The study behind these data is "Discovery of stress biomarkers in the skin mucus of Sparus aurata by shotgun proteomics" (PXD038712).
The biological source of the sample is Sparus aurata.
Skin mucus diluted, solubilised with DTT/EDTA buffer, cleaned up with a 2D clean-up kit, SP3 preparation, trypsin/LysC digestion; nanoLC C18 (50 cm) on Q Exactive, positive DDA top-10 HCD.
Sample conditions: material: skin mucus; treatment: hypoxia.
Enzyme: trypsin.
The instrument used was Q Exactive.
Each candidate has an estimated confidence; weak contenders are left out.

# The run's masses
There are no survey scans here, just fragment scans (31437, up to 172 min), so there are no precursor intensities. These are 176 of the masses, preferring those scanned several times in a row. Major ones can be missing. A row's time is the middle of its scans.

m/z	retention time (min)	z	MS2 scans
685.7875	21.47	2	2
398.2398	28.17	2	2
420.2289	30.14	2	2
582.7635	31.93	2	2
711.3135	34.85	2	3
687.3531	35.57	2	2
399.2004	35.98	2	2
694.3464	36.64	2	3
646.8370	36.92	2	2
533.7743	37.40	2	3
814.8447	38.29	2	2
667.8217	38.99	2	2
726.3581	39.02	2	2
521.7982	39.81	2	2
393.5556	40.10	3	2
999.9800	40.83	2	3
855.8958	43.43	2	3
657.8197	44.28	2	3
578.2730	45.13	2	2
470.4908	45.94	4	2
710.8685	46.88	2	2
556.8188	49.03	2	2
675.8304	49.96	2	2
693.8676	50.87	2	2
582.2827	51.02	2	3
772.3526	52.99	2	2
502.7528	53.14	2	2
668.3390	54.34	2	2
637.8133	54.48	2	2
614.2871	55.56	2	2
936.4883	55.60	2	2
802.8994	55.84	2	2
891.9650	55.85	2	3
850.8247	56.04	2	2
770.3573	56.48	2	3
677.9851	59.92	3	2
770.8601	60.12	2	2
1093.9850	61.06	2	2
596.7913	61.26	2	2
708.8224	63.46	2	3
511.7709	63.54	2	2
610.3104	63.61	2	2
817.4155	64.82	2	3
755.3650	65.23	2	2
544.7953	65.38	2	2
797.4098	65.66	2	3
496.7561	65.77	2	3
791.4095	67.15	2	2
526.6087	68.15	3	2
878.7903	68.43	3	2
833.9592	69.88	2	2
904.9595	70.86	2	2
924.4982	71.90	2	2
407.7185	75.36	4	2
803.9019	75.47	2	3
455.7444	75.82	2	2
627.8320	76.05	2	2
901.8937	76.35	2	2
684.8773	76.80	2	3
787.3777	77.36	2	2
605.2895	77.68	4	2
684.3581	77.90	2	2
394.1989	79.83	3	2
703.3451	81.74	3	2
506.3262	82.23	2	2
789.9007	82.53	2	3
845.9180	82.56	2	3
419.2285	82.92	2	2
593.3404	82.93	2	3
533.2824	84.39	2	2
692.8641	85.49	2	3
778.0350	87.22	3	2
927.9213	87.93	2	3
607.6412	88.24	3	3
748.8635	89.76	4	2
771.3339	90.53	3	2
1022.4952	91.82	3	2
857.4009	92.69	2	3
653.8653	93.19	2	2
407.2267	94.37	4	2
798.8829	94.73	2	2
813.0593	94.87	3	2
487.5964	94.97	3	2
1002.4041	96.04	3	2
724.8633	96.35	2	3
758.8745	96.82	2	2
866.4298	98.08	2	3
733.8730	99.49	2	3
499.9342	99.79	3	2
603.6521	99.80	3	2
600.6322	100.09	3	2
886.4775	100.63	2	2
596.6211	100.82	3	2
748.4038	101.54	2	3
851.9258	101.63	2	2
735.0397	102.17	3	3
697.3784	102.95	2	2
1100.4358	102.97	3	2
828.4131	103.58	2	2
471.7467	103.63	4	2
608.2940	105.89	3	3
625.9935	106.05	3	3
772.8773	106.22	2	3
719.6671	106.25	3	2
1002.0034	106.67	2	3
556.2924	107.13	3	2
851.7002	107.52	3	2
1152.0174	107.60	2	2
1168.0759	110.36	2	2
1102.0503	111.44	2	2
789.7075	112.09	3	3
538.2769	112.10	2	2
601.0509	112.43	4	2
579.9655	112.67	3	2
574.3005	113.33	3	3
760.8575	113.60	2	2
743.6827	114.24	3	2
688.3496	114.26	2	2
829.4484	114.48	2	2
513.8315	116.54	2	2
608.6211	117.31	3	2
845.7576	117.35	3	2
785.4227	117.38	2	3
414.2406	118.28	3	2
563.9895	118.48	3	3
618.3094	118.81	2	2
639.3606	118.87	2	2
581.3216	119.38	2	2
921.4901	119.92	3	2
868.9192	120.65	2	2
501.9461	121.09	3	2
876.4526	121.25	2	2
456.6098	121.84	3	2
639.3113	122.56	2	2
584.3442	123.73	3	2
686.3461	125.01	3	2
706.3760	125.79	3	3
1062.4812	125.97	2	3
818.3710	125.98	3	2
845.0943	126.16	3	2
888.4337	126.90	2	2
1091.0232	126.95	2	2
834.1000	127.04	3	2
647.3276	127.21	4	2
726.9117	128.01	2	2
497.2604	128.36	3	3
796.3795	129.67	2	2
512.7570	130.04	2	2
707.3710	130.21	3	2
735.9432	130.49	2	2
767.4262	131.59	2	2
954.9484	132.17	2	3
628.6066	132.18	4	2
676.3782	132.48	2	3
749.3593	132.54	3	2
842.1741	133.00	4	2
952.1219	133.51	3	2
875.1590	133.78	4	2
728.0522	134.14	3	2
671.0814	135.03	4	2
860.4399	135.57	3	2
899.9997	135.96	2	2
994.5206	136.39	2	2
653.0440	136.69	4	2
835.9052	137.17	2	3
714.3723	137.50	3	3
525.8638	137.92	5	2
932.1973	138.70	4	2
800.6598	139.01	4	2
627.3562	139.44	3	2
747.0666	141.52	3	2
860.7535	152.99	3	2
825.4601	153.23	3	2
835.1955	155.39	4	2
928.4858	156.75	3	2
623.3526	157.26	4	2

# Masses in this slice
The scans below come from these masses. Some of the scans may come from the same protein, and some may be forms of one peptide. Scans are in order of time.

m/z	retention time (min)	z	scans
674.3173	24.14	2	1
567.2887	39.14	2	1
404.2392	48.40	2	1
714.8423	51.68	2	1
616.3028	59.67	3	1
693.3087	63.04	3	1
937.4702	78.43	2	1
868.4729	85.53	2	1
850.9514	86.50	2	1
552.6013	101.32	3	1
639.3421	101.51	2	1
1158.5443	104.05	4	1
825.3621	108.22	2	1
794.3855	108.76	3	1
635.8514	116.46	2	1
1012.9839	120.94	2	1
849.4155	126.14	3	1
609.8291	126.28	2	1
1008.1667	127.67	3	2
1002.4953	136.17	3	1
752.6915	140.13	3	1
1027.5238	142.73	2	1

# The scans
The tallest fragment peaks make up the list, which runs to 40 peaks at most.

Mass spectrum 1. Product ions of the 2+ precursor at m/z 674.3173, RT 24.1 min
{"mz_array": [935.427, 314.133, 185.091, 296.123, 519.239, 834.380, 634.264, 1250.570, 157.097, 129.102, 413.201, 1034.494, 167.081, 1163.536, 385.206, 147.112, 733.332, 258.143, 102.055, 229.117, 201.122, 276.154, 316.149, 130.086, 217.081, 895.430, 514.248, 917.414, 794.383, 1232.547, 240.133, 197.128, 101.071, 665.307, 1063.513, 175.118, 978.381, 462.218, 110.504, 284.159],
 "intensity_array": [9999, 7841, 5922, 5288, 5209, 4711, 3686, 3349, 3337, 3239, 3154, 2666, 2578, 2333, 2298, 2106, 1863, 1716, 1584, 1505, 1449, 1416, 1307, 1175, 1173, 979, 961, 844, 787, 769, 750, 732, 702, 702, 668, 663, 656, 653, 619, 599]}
Proposed peptide: PSEVTTVDGGEEK (99%)
Peak labels: E immonium at 102.055, y1-H2O+ at 129.102, y1-NH3+ at 130.086, y1+ at 147.112, a2+ at 157.097, b2-H2O+ at 167.081, b2+ at 185.091, int. VT at 201.122, int. SE at 217.081, int. EV at 229.117, y2-H2O+ at 258.143, y2+ at 276.154, b3-H2O+ at 296.123, b3+ at 314.133, int. SEV at 316.149, a4+ at 385.206, b4+ at 413.201, y4+ at 462.218, b5+ at 514.248, y5+ at 519.239, y6+ at 634.264, precursor-H2O++ at 665.307, y7+ at 733.332, y8+ at 834.380, y9-H2O+ at 917.414, y9+ at 935.427, y10+ at 1034.494, y11+ at 1163.536, y12-H2O+ at 1232.547, y12+ at 1250.570

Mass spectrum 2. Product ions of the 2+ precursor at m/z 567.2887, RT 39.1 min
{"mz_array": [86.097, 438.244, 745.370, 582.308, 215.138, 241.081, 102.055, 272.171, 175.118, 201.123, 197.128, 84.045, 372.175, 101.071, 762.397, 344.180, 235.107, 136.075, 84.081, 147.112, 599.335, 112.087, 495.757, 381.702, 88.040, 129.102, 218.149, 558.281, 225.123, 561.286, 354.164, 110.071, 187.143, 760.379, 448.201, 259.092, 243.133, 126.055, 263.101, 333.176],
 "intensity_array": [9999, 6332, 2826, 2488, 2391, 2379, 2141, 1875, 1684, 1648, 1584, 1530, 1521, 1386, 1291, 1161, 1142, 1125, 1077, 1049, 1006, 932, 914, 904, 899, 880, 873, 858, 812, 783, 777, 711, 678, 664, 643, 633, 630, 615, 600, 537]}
Proposed peptide: [Acetyl]-TDIYGNRPR (99%)
Peak labels: L/I immonium at 86.097, D immonium at 88.040, R-NH3 immonium at 112.087, Y immonium at 136.075, y1+ at 175.118, b2-H2O+ at 241.081, b2+ at 259.092, y2+ at 272.171, a3+ at 344.180, b3-H2O+ at 354.164, b3+ at 372.175, y6++ at 381.702, y7++ at 438.244, y8++ at 495.757, precursor-H2O++ at 558.281, y5-NH3+ at 582.308, y5+ at 599.335, y6-NH3+ at 745.370, y6+ at 762.397

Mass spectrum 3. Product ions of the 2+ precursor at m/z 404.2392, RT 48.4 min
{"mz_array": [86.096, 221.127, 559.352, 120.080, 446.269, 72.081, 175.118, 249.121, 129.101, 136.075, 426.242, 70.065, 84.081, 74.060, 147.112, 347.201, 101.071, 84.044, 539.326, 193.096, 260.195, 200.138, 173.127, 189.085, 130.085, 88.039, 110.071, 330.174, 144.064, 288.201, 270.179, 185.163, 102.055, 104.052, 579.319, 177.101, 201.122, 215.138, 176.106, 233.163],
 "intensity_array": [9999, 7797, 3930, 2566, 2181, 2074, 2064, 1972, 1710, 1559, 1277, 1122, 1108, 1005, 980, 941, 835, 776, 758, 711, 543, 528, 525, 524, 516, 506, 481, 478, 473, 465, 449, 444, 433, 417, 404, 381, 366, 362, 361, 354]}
Proposed peptide: TFLVTAR (99%)
Peak labels: V immonium at 72.081, a1+ at 74.060, L/I immonium at 86.096, F immonium at 120.080, int. VT-CO at 173.127, y1+ at 175.118, int. VT at 201.122, a2+ at 221.127, b2+ at 249.121, y3-NH3+ at 330.174, y3+ at 347.201, y4+ at 446.269, y5+ at 559.352

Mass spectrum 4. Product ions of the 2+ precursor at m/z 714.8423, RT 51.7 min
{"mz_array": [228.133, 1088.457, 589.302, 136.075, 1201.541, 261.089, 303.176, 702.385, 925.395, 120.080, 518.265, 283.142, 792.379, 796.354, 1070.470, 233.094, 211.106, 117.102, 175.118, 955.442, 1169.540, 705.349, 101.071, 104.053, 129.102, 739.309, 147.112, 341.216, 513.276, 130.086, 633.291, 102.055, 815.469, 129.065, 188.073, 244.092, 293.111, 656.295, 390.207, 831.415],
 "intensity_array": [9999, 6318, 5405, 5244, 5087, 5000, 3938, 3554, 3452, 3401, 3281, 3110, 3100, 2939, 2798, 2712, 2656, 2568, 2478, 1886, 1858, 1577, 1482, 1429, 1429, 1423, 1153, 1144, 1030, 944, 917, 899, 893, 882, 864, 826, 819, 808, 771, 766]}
Proposed peptide: VQIYEYNENTR (99%)
Peak labels: Q immonium at 101.071, E immonium at 102.055, Y immonium at 136.075, y1+ at 175.118, b2-NH3+ at 211.106, b2+ at 228.133, int. NE at 244.092, int. YE at 293.111, b3+ at 341.216, y3+ at 390.207, y5+ at 633.291, y10-H2O++ at 656.295, y6+ at 796.354, y7+ at 925.395, y8+ at 1088.457, y9+ at 1201.541
Likely also present: MEVDYSSTVDQR (2+, m/z 715.32): b2+ at 261.089, y2+ at 303.176, y6+ at 705.349, y7+ at 792.379, y8+ at 955.442, y9+ at 1070.470, y10+ at 1169.540

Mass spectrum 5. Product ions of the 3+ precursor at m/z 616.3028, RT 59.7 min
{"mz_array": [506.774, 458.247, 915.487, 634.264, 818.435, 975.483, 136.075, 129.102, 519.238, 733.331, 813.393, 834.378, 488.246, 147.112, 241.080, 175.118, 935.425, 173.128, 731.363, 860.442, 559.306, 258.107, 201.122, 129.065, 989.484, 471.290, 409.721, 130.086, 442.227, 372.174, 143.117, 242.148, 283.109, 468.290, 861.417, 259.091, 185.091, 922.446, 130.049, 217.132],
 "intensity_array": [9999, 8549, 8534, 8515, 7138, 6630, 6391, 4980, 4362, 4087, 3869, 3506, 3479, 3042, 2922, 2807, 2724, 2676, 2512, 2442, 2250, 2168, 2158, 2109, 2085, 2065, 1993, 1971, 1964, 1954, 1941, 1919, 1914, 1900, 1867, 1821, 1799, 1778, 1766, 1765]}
Compared with scan 1, this peptide measures about 499.27 Da heavier. Recurring here: that scan's y1+, y5+, y6+, y7+, y8+ and y9+. Shifted by that mass: that scan's b3+ to 813.393 (b7+ here).
Proposed peptide: [Acetyl]-SEIKPSEVTTVDGGEEK (99%)
Peak labels: y1-H2O+ at 129.102, b1+ at 130.049, y1-NH3+ at 130.086, y1+ at 147.112, b2-H2O+ at 241.080, b2+ at 259.091, b3+ at 372.174, int. KPSE at 442.227, y5+ at 519.238, y6+ at 634.264, y7+ at 733.331, b7+ at 813.393, y8+ at 834.378, y9+ at 935.425

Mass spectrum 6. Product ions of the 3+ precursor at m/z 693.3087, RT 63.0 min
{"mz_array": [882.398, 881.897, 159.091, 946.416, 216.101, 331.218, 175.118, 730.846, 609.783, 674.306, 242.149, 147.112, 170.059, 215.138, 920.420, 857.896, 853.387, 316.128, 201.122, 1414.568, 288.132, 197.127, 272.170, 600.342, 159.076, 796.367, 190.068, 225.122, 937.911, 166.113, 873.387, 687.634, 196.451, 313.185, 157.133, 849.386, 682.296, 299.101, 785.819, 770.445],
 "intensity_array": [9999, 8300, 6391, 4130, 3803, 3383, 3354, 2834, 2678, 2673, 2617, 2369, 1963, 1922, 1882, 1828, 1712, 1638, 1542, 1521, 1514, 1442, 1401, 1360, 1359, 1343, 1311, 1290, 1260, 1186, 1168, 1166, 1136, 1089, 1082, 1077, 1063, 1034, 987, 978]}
Proposed peptide: WEGNMIEC[Carbamidomethyl]PNQVSSDRR (99%)
Peak labels: W immonium at 159.091, y2++ at 166.113, y1+ at 175.118, a2+ at 288.132, b2+ at 316.128, y2+ at 331.218, y10++ at 609.783, y11++ at 674.306, precursor-NH3+++ at 687.634, y12++ at 730.846, y13++ at 796.367, y14++ at 853.387, y15-NH3++ at 873.387, y15++ at 881.897, y15++ iso1 at 882.398, y16-NH3++ at 937.911, y16++ at 946.416

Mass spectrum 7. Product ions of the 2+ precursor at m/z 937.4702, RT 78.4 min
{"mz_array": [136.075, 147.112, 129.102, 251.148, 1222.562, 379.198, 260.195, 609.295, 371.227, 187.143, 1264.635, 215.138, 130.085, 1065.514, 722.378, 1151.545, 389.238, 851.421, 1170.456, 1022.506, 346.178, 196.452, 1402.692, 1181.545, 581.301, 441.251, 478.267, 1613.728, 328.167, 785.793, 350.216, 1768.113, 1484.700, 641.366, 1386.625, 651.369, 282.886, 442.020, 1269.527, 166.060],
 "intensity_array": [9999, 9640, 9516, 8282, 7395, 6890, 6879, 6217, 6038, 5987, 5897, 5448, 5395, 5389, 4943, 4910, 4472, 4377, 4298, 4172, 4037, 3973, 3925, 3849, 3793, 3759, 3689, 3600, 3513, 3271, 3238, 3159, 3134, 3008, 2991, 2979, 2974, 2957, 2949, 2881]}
Proposed peptide: no peptide assigned

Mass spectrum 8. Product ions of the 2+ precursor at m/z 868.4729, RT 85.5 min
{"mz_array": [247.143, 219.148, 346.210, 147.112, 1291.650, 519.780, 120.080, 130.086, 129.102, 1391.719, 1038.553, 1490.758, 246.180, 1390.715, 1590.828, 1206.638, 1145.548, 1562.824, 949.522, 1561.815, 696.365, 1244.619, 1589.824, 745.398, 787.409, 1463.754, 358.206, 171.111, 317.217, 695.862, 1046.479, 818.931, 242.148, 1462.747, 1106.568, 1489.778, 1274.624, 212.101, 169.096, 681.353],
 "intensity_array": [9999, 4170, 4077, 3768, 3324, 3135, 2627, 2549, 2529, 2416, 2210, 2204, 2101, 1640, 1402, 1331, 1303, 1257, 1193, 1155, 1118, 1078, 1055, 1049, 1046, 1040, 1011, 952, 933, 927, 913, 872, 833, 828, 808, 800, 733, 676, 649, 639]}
Proposed peptide: VFVVGQYRPAGNMAVK (99%)
Peak labels: F immonium at 120.080, y1-H2O+ at 129.102, y1-NH3+ at 130.086, y1+ at 147.112, int. PA at 169.096, int. AV at 171.111, a2+ at 219.148, y2+ at 246.180, b2+ at 247.143, y3+ at 317.217, b3+ at 346.210, y13++ at 695.862, y13++ iso1 at 696.365, y14++ at 745.398, y8+ at 787.409, y15++ at 818.931, b8+ at 949.522, y10+ at 1106.568, y12-NH3+ at 1274.624, y12+ at 1291.650, y13+ at 1390.715, y13+ iso1 at 1391.719, a14+ at 1462.747, a14+ iso1 at 1463.754, y14+ at 1489.778, b14+ at 1490.758, a15+ at 1561.815, a15+ iso1 at 1562.824, b15+ at 1589.824, b15+ iso1 at 1590.828
Likely also present: GALEAANEAAAASAPTPAPPQGSLTPNK (3+, m/z 868.11): b3+ at 242.148, y3+ at 358.206, y10+ at 1038.553, y12+ at 1206.638

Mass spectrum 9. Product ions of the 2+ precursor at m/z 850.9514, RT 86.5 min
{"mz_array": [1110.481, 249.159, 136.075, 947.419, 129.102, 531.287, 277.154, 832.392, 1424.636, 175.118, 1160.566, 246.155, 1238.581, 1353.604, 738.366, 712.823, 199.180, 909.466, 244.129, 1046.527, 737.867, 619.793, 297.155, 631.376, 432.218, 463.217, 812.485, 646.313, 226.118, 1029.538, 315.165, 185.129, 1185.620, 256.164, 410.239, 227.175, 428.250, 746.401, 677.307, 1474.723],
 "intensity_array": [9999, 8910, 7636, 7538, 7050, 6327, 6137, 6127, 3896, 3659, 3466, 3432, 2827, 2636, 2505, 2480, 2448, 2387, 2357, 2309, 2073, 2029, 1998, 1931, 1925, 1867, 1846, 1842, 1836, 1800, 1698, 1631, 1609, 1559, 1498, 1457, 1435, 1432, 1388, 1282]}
Proposed peptide: LINSINHYDLTIER (99%)
Peak labels: Y immonium at 136.075, y1+ at 175.118, a2+ at 199.180, b2+ at 227.175, int. INS-H2O at 297.155, int. INS at 315.165, b4-H2O+ at 410.239, b4+ at 428.250, y5+ at 631.376, y12++ at 737.867, y12++ iso1 at 738.366, y6+ at 746.401, y7+ at 909.466, y8+ at 1046.527, y9+ at 1160.566, y12+ at 1474.723
Likely also present: YLADKYDWDVGEAR (2+, m/z 850.90): y2+ at 246.155, b2+ at 277.154, y4+ at 432.218, b4+ at 463.217, y5+ at 531.287, y6+ at 646.313, y7+ at 832.392, y8+ at 947.419, y9+ at 1110.481, y10+ at 1238.581, y11+ at 1353.604, y12+ at 1424.636

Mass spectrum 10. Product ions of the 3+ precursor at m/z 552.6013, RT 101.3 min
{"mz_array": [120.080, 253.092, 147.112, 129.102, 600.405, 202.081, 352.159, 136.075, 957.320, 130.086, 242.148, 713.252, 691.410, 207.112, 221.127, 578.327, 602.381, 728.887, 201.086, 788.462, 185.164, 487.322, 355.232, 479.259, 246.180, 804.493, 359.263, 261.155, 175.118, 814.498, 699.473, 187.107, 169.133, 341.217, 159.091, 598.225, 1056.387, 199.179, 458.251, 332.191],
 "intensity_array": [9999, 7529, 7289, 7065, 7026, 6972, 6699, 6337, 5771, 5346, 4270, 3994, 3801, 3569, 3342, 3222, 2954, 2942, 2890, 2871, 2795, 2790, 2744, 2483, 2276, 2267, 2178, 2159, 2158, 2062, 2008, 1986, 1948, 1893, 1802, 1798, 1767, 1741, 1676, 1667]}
Proposed peptide: DHVMDDEDVIQLVK (99%)
Peak labels: y1-H2O+ at 129.102, y1-NH3+ at 130.086, y1+ at 147.112, int. IQ at 242.148, y2+ at 246.180, b2+ at 253.092, int. VIQ at 341.217, b3+ at 352.159, int. IQL at 355.232, y3+ at 359.263, y4+ at 487.322, b5+ at 598.225, y5+ at 600.405, y6+ at 699.473, b6+ at 713.252, y7+ at 814.498, b8+ at 957.320, b9+ at 1056.387

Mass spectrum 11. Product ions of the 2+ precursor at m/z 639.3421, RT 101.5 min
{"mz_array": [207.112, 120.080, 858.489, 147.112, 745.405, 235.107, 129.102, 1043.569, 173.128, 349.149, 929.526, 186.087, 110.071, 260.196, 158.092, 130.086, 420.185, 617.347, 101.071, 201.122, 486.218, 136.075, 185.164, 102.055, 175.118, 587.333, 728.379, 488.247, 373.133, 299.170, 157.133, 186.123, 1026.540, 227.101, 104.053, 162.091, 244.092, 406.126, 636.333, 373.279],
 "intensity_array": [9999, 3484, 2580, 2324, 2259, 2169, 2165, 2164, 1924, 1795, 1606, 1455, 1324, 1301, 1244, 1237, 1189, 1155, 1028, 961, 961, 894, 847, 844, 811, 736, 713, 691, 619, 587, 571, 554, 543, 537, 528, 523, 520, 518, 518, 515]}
Proposed peptide: SFNALQDEILK (99%)
Peak labels: Q immonium at 101.071, E immonium at 102.055, F immonium at 120.080, y1-H2O+ at 129.102, y1-NH3+ at 130.086, y1+ at 147.112, int. NA-CO at 158.092, int. NA at 186.087, a2+ at 207.112, b2+ at 235.107, int. QD at 244.092, y2+ at 260.196, int. NAL at 299.170, b3+ at 349.149, int. QDE at 373.133, y3+ at 373.279, b4+ at 420.185, int. LQDE at 486.218, y5+ at 617.347, y6-NH3+ at 728.379, y6+ at 745.405, y7+ at 858.489, y8+ at 929.526, y9-NH3+ at 1026.540, y9+ at 1043.569

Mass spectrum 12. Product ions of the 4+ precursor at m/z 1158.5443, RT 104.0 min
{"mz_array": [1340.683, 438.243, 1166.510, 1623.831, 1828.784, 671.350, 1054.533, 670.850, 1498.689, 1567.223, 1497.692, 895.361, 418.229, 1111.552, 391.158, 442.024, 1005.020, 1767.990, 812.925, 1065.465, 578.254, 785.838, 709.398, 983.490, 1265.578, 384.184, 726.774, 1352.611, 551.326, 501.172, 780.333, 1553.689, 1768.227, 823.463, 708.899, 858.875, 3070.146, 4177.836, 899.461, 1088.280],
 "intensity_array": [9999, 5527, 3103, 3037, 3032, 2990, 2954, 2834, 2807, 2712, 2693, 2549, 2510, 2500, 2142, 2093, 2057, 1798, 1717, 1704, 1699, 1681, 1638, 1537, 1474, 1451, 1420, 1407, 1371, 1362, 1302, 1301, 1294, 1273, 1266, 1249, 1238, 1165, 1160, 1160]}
Proposed peptide: unknown

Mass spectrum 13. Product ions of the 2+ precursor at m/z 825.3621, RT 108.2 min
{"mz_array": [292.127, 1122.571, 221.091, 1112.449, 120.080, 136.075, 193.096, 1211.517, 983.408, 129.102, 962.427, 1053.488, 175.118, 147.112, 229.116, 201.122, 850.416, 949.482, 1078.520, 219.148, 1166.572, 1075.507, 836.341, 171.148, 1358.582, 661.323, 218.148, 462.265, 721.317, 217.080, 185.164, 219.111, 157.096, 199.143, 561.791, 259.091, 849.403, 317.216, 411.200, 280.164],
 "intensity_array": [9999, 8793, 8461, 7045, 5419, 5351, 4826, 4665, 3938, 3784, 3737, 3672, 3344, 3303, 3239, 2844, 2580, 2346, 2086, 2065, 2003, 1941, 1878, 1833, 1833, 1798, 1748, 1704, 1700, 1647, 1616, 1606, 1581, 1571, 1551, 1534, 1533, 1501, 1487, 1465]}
Proposed peptide: GYAFVEFDC[Carbamidomethyl]DEVAK (99%)
Peak labels: F immonium at 120.080, y1-H2O+ at 129.102, Y immonium at 136.075, y1+ at 147.112, a2+ at 193.096, y2-NH3+ at 201.122, y2+ at 218.148, int. AF at 219.111, b2+ at 221.091, int. VE at 229.116, b3+ at 292.127, y3+ at 317.216, y6+ at 721.317, y7+ at 836.341, y8+ at 983.408, y9+ at 1112.449, y10+ at 1211.517, y11+ at 1358.582

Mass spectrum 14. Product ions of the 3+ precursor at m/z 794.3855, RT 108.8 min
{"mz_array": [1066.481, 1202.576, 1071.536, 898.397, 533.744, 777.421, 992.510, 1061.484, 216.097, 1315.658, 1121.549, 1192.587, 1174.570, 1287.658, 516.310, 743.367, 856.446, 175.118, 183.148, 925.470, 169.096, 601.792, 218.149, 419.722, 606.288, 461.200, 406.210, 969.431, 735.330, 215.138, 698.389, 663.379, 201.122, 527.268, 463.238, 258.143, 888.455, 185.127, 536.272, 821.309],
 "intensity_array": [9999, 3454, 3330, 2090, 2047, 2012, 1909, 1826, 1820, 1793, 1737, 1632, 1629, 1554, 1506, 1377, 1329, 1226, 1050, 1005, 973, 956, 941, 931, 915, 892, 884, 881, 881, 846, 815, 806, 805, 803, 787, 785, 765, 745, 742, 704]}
Proposed peptide: AERGEVTLSQMIP[Oxidation]AFEAEC[Carbamidomethyl]VK (90%)
Peak labels: int. VT at 201.122, int. TL at 215.138, int. SQ at 216.097, y3+ at 406.210, b8-H2O++ at 419.722, int. P[Oxidation]AFE at 461.200, b9-H2O++ at 463.238, b10-H2O++ at 527.268, y9++ at 533.744, b10++ at 536.272, b11++ at 601.792, y5+ at 606.288, y6+ at 735.330, b7+ at 743.367, b8+ at 856.446, b9-H2O+ at 925.470, y9+ at 1066.481, b10+ at 1071.536, b11+ at 1202.576, a12+ at 1287.658, b12+ at 1315.658

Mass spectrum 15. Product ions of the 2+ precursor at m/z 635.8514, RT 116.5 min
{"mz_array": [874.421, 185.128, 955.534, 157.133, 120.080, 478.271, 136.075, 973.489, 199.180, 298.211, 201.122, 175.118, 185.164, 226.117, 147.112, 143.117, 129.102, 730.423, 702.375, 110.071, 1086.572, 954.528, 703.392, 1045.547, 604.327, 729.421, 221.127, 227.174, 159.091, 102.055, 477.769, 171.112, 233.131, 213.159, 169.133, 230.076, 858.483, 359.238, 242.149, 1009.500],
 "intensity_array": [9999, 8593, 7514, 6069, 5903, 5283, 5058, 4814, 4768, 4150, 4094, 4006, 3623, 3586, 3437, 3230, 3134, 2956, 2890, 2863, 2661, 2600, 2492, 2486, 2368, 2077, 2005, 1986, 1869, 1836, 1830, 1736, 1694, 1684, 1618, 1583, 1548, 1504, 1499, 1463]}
Proposed peptide: AILVGDLDDALR (99%)
Peak labels: a2+ at 157.133, y1+ at 175.118, b2+ at 185.128, b3+ at 298.211, y3+ at 359.238, y6+ at 702.375, y8+ at 874.421, y9+ at 973.489, y10+ at 1086.572

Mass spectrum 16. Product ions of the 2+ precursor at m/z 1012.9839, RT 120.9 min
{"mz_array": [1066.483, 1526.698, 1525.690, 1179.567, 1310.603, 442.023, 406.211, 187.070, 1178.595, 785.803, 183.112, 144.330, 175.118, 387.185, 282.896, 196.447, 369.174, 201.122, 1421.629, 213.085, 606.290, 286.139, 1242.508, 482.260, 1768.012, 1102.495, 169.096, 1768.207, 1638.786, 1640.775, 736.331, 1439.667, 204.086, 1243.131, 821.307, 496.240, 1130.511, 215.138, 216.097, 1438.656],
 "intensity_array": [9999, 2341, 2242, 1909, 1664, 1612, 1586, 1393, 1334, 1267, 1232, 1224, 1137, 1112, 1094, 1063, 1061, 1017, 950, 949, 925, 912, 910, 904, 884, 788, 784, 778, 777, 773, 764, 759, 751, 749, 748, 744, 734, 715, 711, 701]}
Against scan 14, the neutral mass is about 356.18 Da lighter. Recurring here: that scan's y3+, y5+ and y9+. Moved by the same mass: that scan's b7+ to 387.185 (b4+ here).
Proposed peptide: GEVTLSQMIP[Oxidation]AFEAEC[Carbamidomethyl]VK (98%)
Peak labels: int. VT-H2O at 183.112, b2+ at 187.070, int. VT at 201.122, int. TL at 215.138, int. SQ at 216.097, b3+ at 286.139, b4-H2O+ at 369.174, b4+ at 387.185, y3+ at 406.211, b5-H2O+ at 482.260, y5+ at 606.290, y9+ at 1066.483, y10+ at 1179.567, y11+ at 1310.603, y12-NH3+ at 1421.629, y12+ at 1438.656, y12+ iso1 at 1439.667, y13+ at 1525.690, y13+ iso1 at 1526.698, y14+ at 1638.786

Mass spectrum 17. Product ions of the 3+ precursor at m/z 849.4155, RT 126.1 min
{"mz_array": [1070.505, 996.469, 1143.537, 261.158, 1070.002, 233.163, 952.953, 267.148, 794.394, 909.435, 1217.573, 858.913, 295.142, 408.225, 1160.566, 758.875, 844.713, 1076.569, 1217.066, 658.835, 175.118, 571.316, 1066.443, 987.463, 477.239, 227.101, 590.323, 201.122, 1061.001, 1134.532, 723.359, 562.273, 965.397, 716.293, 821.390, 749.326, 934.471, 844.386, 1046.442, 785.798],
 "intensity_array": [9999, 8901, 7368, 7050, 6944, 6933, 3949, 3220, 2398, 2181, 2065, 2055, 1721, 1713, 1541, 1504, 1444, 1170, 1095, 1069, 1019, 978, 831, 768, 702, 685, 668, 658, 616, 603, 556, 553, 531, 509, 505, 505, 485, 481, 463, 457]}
Proposed peptide: IFFFSSTEAAERPEISTAGVC[Carbamidomethyl]AR (99%)
Peak labels: y1+ at 175.118, int. IS at 201.122, int. PE at 227.101, a2+ at 233.163, b2+ at 261.158, int. FF-CO at 267.148, int. FF at 295.142, b3+ at 408.225, y5+ at 562.273, y12++ at 658.835, y13++ at 723.359, y14++ at 758.875, y15++ at 794.394, y8+ at 821.390, y16++ at 858.913, y17++ at 909.435, y9+ at 934.471, y18++ at 952.953, y19-H2O++ at 987.463, y19++ at 996.469, y20-H2O++ at 1061.001, y20++ at 1070.002, y20++ iso1 at 1070.505, y21-H2O++ at 1134.532, y21++ at 1143.537, y11+ at 1160.566, y22++ at 1217.066, y22++ iso1 at 1217.573

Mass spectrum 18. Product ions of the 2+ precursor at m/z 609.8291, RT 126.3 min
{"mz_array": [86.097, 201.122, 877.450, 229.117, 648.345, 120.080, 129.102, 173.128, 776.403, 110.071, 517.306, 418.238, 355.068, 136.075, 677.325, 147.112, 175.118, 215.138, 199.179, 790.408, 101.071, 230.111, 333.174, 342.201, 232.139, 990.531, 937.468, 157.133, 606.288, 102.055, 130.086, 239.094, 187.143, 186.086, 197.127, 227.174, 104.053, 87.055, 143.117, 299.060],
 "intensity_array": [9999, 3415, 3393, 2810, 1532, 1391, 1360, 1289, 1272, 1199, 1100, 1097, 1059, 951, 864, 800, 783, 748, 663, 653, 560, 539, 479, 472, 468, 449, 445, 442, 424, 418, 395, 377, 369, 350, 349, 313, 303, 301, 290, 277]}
Proposed peptide: DLITQMVSVGR (99%)
Peak labels: L/I immonium at 86.097, Q immonium at 101.071, M immonium at 104.053, y1+ at 175.118, int. IT-CO at 187.143, int. IT-H2O at 197.127, int. LI-CO at 199.179, a2+ at 201.122, int. IT at 215.138, int. LI at 227.174, b2+ at 229.117, int. TQ at 230.111, y2+ at 232.139, b3+ at 342.201, y4+ at 418.238, y5+ at 517.306, y6+ at 648.345, y7+ at 776.403, y8+ at 877.450, y9+ at 990.531

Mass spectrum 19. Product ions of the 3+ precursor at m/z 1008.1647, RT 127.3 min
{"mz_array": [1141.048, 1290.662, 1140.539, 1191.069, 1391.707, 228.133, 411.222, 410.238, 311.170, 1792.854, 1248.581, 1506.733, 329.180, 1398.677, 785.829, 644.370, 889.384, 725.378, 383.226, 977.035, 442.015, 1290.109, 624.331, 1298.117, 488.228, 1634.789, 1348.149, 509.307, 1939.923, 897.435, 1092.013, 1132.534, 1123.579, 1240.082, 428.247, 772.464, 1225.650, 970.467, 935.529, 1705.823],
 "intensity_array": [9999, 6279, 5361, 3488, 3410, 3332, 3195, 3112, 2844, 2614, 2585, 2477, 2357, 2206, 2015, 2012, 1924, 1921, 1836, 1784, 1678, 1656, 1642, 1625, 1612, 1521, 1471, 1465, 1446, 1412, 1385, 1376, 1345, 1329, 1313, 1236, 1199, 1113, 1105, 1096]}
Proposed peptide: QVTVVDTPGWFSAQDTPEEYKQELVR (99%)
Peak labels: b2+ at 228.133, b3-H2O+ at 311.170, b3+ at 329.180, b4-H2O+ at 410.238, b4-NH3+ at 411.222, b4+ at 428.247, int. PGWF at 488.228, b5-H2O+ at 509.307, b6-H2O+ at 624.331, y5+ at 644.370, b7-H2O+ at 725.378, y6+ at 772.464, y7+ at 935.529, y16++ at 970.467, y18++ at 1092.013, y19++ at 1140.539, y19++ iso1 at 1141.048, y20++ at 1191.069, y21++ at 1248.581, y10+ at 1290.662, y22++ at 1298.117, y11+ at 1391.707, y12+ at 1506.733, y13+ at 1634.789, y14+ at 1705.823, y15+ at 1792.854, y16+ at 1939.923

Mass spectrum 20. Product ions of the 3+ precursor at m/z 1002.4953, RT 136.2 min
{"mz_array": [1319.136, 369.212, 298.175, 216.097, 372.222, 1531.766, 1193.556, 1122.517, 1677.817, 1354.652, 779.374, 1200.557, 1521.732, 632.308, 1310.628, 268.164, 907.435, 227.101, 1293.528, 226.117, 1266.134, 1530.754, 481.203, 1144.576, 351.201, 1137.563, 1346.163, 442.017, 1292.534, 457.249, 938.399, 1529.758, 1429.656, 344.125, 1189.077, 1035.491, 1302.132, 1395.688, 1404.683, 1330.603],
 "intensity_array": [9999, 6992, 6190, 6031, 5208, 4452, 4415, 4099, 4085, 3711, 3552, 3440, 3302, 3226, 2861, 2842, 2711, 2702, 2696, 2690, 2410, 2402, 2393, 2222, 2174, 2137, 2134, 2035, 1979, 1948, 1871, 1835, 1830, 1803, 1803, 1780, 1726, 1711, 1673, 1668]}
Proposed peptide: TPVAPYSQFVTHGVTNLASQQFGSAGAGGR (90%)
Peak labels: int. SQ at 216.097, int. PVA at 268.164, b3+ at 298.175, b4-H2O+ at 351.201, b4+ at 369.212, y8+ at 632.308, y9+ at 779.374, y10+ at 907.435, y11+ at 1035.491, y12+ at 1122.517, y24++ at 1189.077, y13+ at 1193.556, y26++ at 1319.136, y27++ at 1354.652, y28-NH3++ at 1395.688, y16+ at 1521.732, y18+ at 1677.817

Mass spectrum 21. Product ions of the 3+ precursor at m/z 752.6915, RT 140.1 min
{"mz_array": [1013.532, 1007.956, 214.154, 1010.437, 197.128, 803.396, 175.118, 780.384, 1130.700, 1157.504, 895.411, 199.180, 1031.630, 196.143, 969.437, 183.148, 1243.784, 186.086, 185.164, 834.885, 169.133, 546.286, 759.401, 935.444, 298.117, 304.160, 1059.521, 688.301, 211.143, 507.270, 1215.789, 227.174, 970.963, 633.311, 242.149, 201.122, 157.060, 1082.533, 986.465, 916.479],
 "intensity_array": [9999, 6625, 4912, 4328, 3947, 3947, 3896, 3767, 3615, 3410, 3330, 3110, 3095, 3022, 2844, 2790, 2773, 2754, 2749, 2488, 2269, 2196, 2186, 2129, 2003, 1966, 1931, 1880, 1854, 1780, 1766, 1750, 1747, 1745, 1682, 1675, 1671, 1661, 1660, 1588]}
Proposed peptide: QLPFRGDDGIFDDSFIEER (99%)
Peak labels: y1+ at 175.118, a2+ at 214.154, b2+ at 242.149, y2+ at 304.160, y4+ at 546.286, int. PFRGDD at 688.301, y6+ at 780.384, y7+ at 895.411, b9-NH3+ at 969.437, b9+ at 986.465, y17++ at 1007.956, y8+ at 1010.437, y9+ at 1157.504

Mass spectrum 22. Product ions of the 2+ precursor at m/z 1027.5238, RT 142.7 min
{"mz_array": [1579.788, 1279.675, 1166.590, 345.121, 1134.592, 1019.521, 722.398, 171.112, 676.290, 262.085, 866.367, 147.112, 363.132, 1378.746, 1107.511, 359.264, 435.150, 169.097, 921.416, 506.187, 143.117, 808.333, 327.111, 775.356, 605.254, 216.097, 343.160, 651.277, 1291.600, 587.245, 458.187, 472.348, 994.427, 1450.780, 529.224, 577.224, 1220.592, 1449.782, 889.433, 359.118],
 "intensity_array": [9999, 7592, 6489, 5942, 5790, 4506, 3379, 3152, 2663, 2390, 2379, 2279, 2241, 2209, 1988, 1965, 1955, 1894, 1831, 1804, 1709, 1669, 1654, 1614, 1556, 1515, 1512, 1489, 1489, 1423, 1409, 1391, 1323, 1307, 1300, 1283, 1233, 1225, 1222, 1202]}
Proposed peptide: VAFDGDAVLFSDESEIIVK (99%)
Peak labels: a2+ at 143.117, y1+ at 147.112, b2+ at 171.112, int. GDAV at 343.160, int. DGDA at 359.118, y3+ at 359.264, int. FDGD at 435.150, y4+ at 472.348, b6-H2O+ at 587.245, b6+ at 605.254, b7+ at 676.290, b8+ at 775.356, y9+ at 1019.521, y10+ at 1166.590, y11+ at 1279.675, y12+ at 1378.746, y13+ at 1449.782, y13+ iso1 at 1450.780

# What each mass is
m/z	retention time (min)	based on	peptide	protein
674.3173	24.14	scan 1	PSEVTTVDGGEEK	5'-nucleotidase, cytosolic IB b (A0A671Y2P5)
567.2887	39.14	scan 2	[Acetyl]-TDIYGNRPR	nmi
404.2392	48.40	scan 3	TFLVTAR	5'-nucleotidase, cytosolic IB b (A0A671Y2P5)
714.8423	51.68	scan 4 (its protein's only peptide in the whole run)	VQIYEYNENTR	SEH1L (rests on one peptide)
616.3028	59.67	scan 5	[Acetyl]-SEIKPSEVTTVDGGEEK	5'-nucleotidase, cytosolic IB b (A0A671Y2P5)
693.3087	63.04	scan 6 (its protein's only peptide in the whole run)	WEGNMIEC[Carbamidomethyl]PNQVSSDRR	Uncharacterized LOC115589137 (A0A671TRU1) (rests on one peptide)
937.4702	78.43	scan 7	no label	-
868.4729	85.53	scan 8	VFVVGQYRPAGNMAVK	Im:7150988 (A0A671YVP4)
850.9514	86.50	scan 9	LINSINHYDLTIER	5'-nucleotidase, cytosolic IB b (A0A671Y2P5)
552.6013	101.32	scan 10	DHVMDDEDVIQLVK	DRG1
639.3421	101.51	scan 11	SFNALQDEILK	nmi
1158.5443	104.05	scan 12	no label	-
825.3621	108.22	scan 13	GYAFVEFDC[Carbamidomethyl]DEVAK	NIFK
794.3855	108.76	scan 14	AERGEVTLSQMIP[Oxidation]AFEAEC[Carbamidomethyl]VK	Epoxide hydrolase 2, cytoplasmic (A0A671Z0Y3)
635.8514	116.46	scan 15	AILVGDLDDALR	Epoxide hydrolase 2, cytoplasmic (A0A671Z0Y3)
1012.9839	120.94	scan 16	GEVTLSQMIP[Oxidation]AFEAEC[Carbamidomethyl]VK	Epoxide hydrolase 2, cytoplasmic (A0A671Z0Y3)
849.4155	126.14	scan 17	IFFFSSTEAAERPEISTAGVC[Carbamidomethyl]AR	Epoxide hydrolase 2, cytoplasmic (A0A671Z0Y3)
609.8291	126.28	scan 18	DLITQMVSVGR	arl9
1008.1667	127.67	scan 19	QVTVVDTPGWFSAQDTPEEYKQELVR	gimap4
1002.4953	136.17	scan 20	TPVAPYSQFVTHGVTNLASQQFGSAGAGGR	LSM14A
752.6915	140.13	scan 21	QLPFRGDDGIFDDSFIEER	SNX3
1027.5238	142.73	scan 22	VAFDGDAVLFSDESEIIVK	5'-nucleotidase, cytosolic IB b (A0A671Y2P5)

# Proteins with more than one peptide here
- Scans 1, 3, 5, 9 and 22: 5 peptides of 5'-nucleotidase, cytosolic IB b (LOC115574610, A0A671Y2P5). These scans cover residues 2-18, 166-179, 237-255 and 306-312 of its 397 residues.
- Scans 2 and 11: 2 peptides of N-myc-interactor-like (nmi, A0A671VCG4). These scans cover residues 2-10 and 83-93 of its 373 residues.
- Scans 14, 15, 16 and 17: 4 peptides of Epoxide hydrolase 2, cytoplasmic (LOC115577027, A0A671Z0Y3). These scans cover residues 52-72, 200-211 and 406-428 of its 561 residues.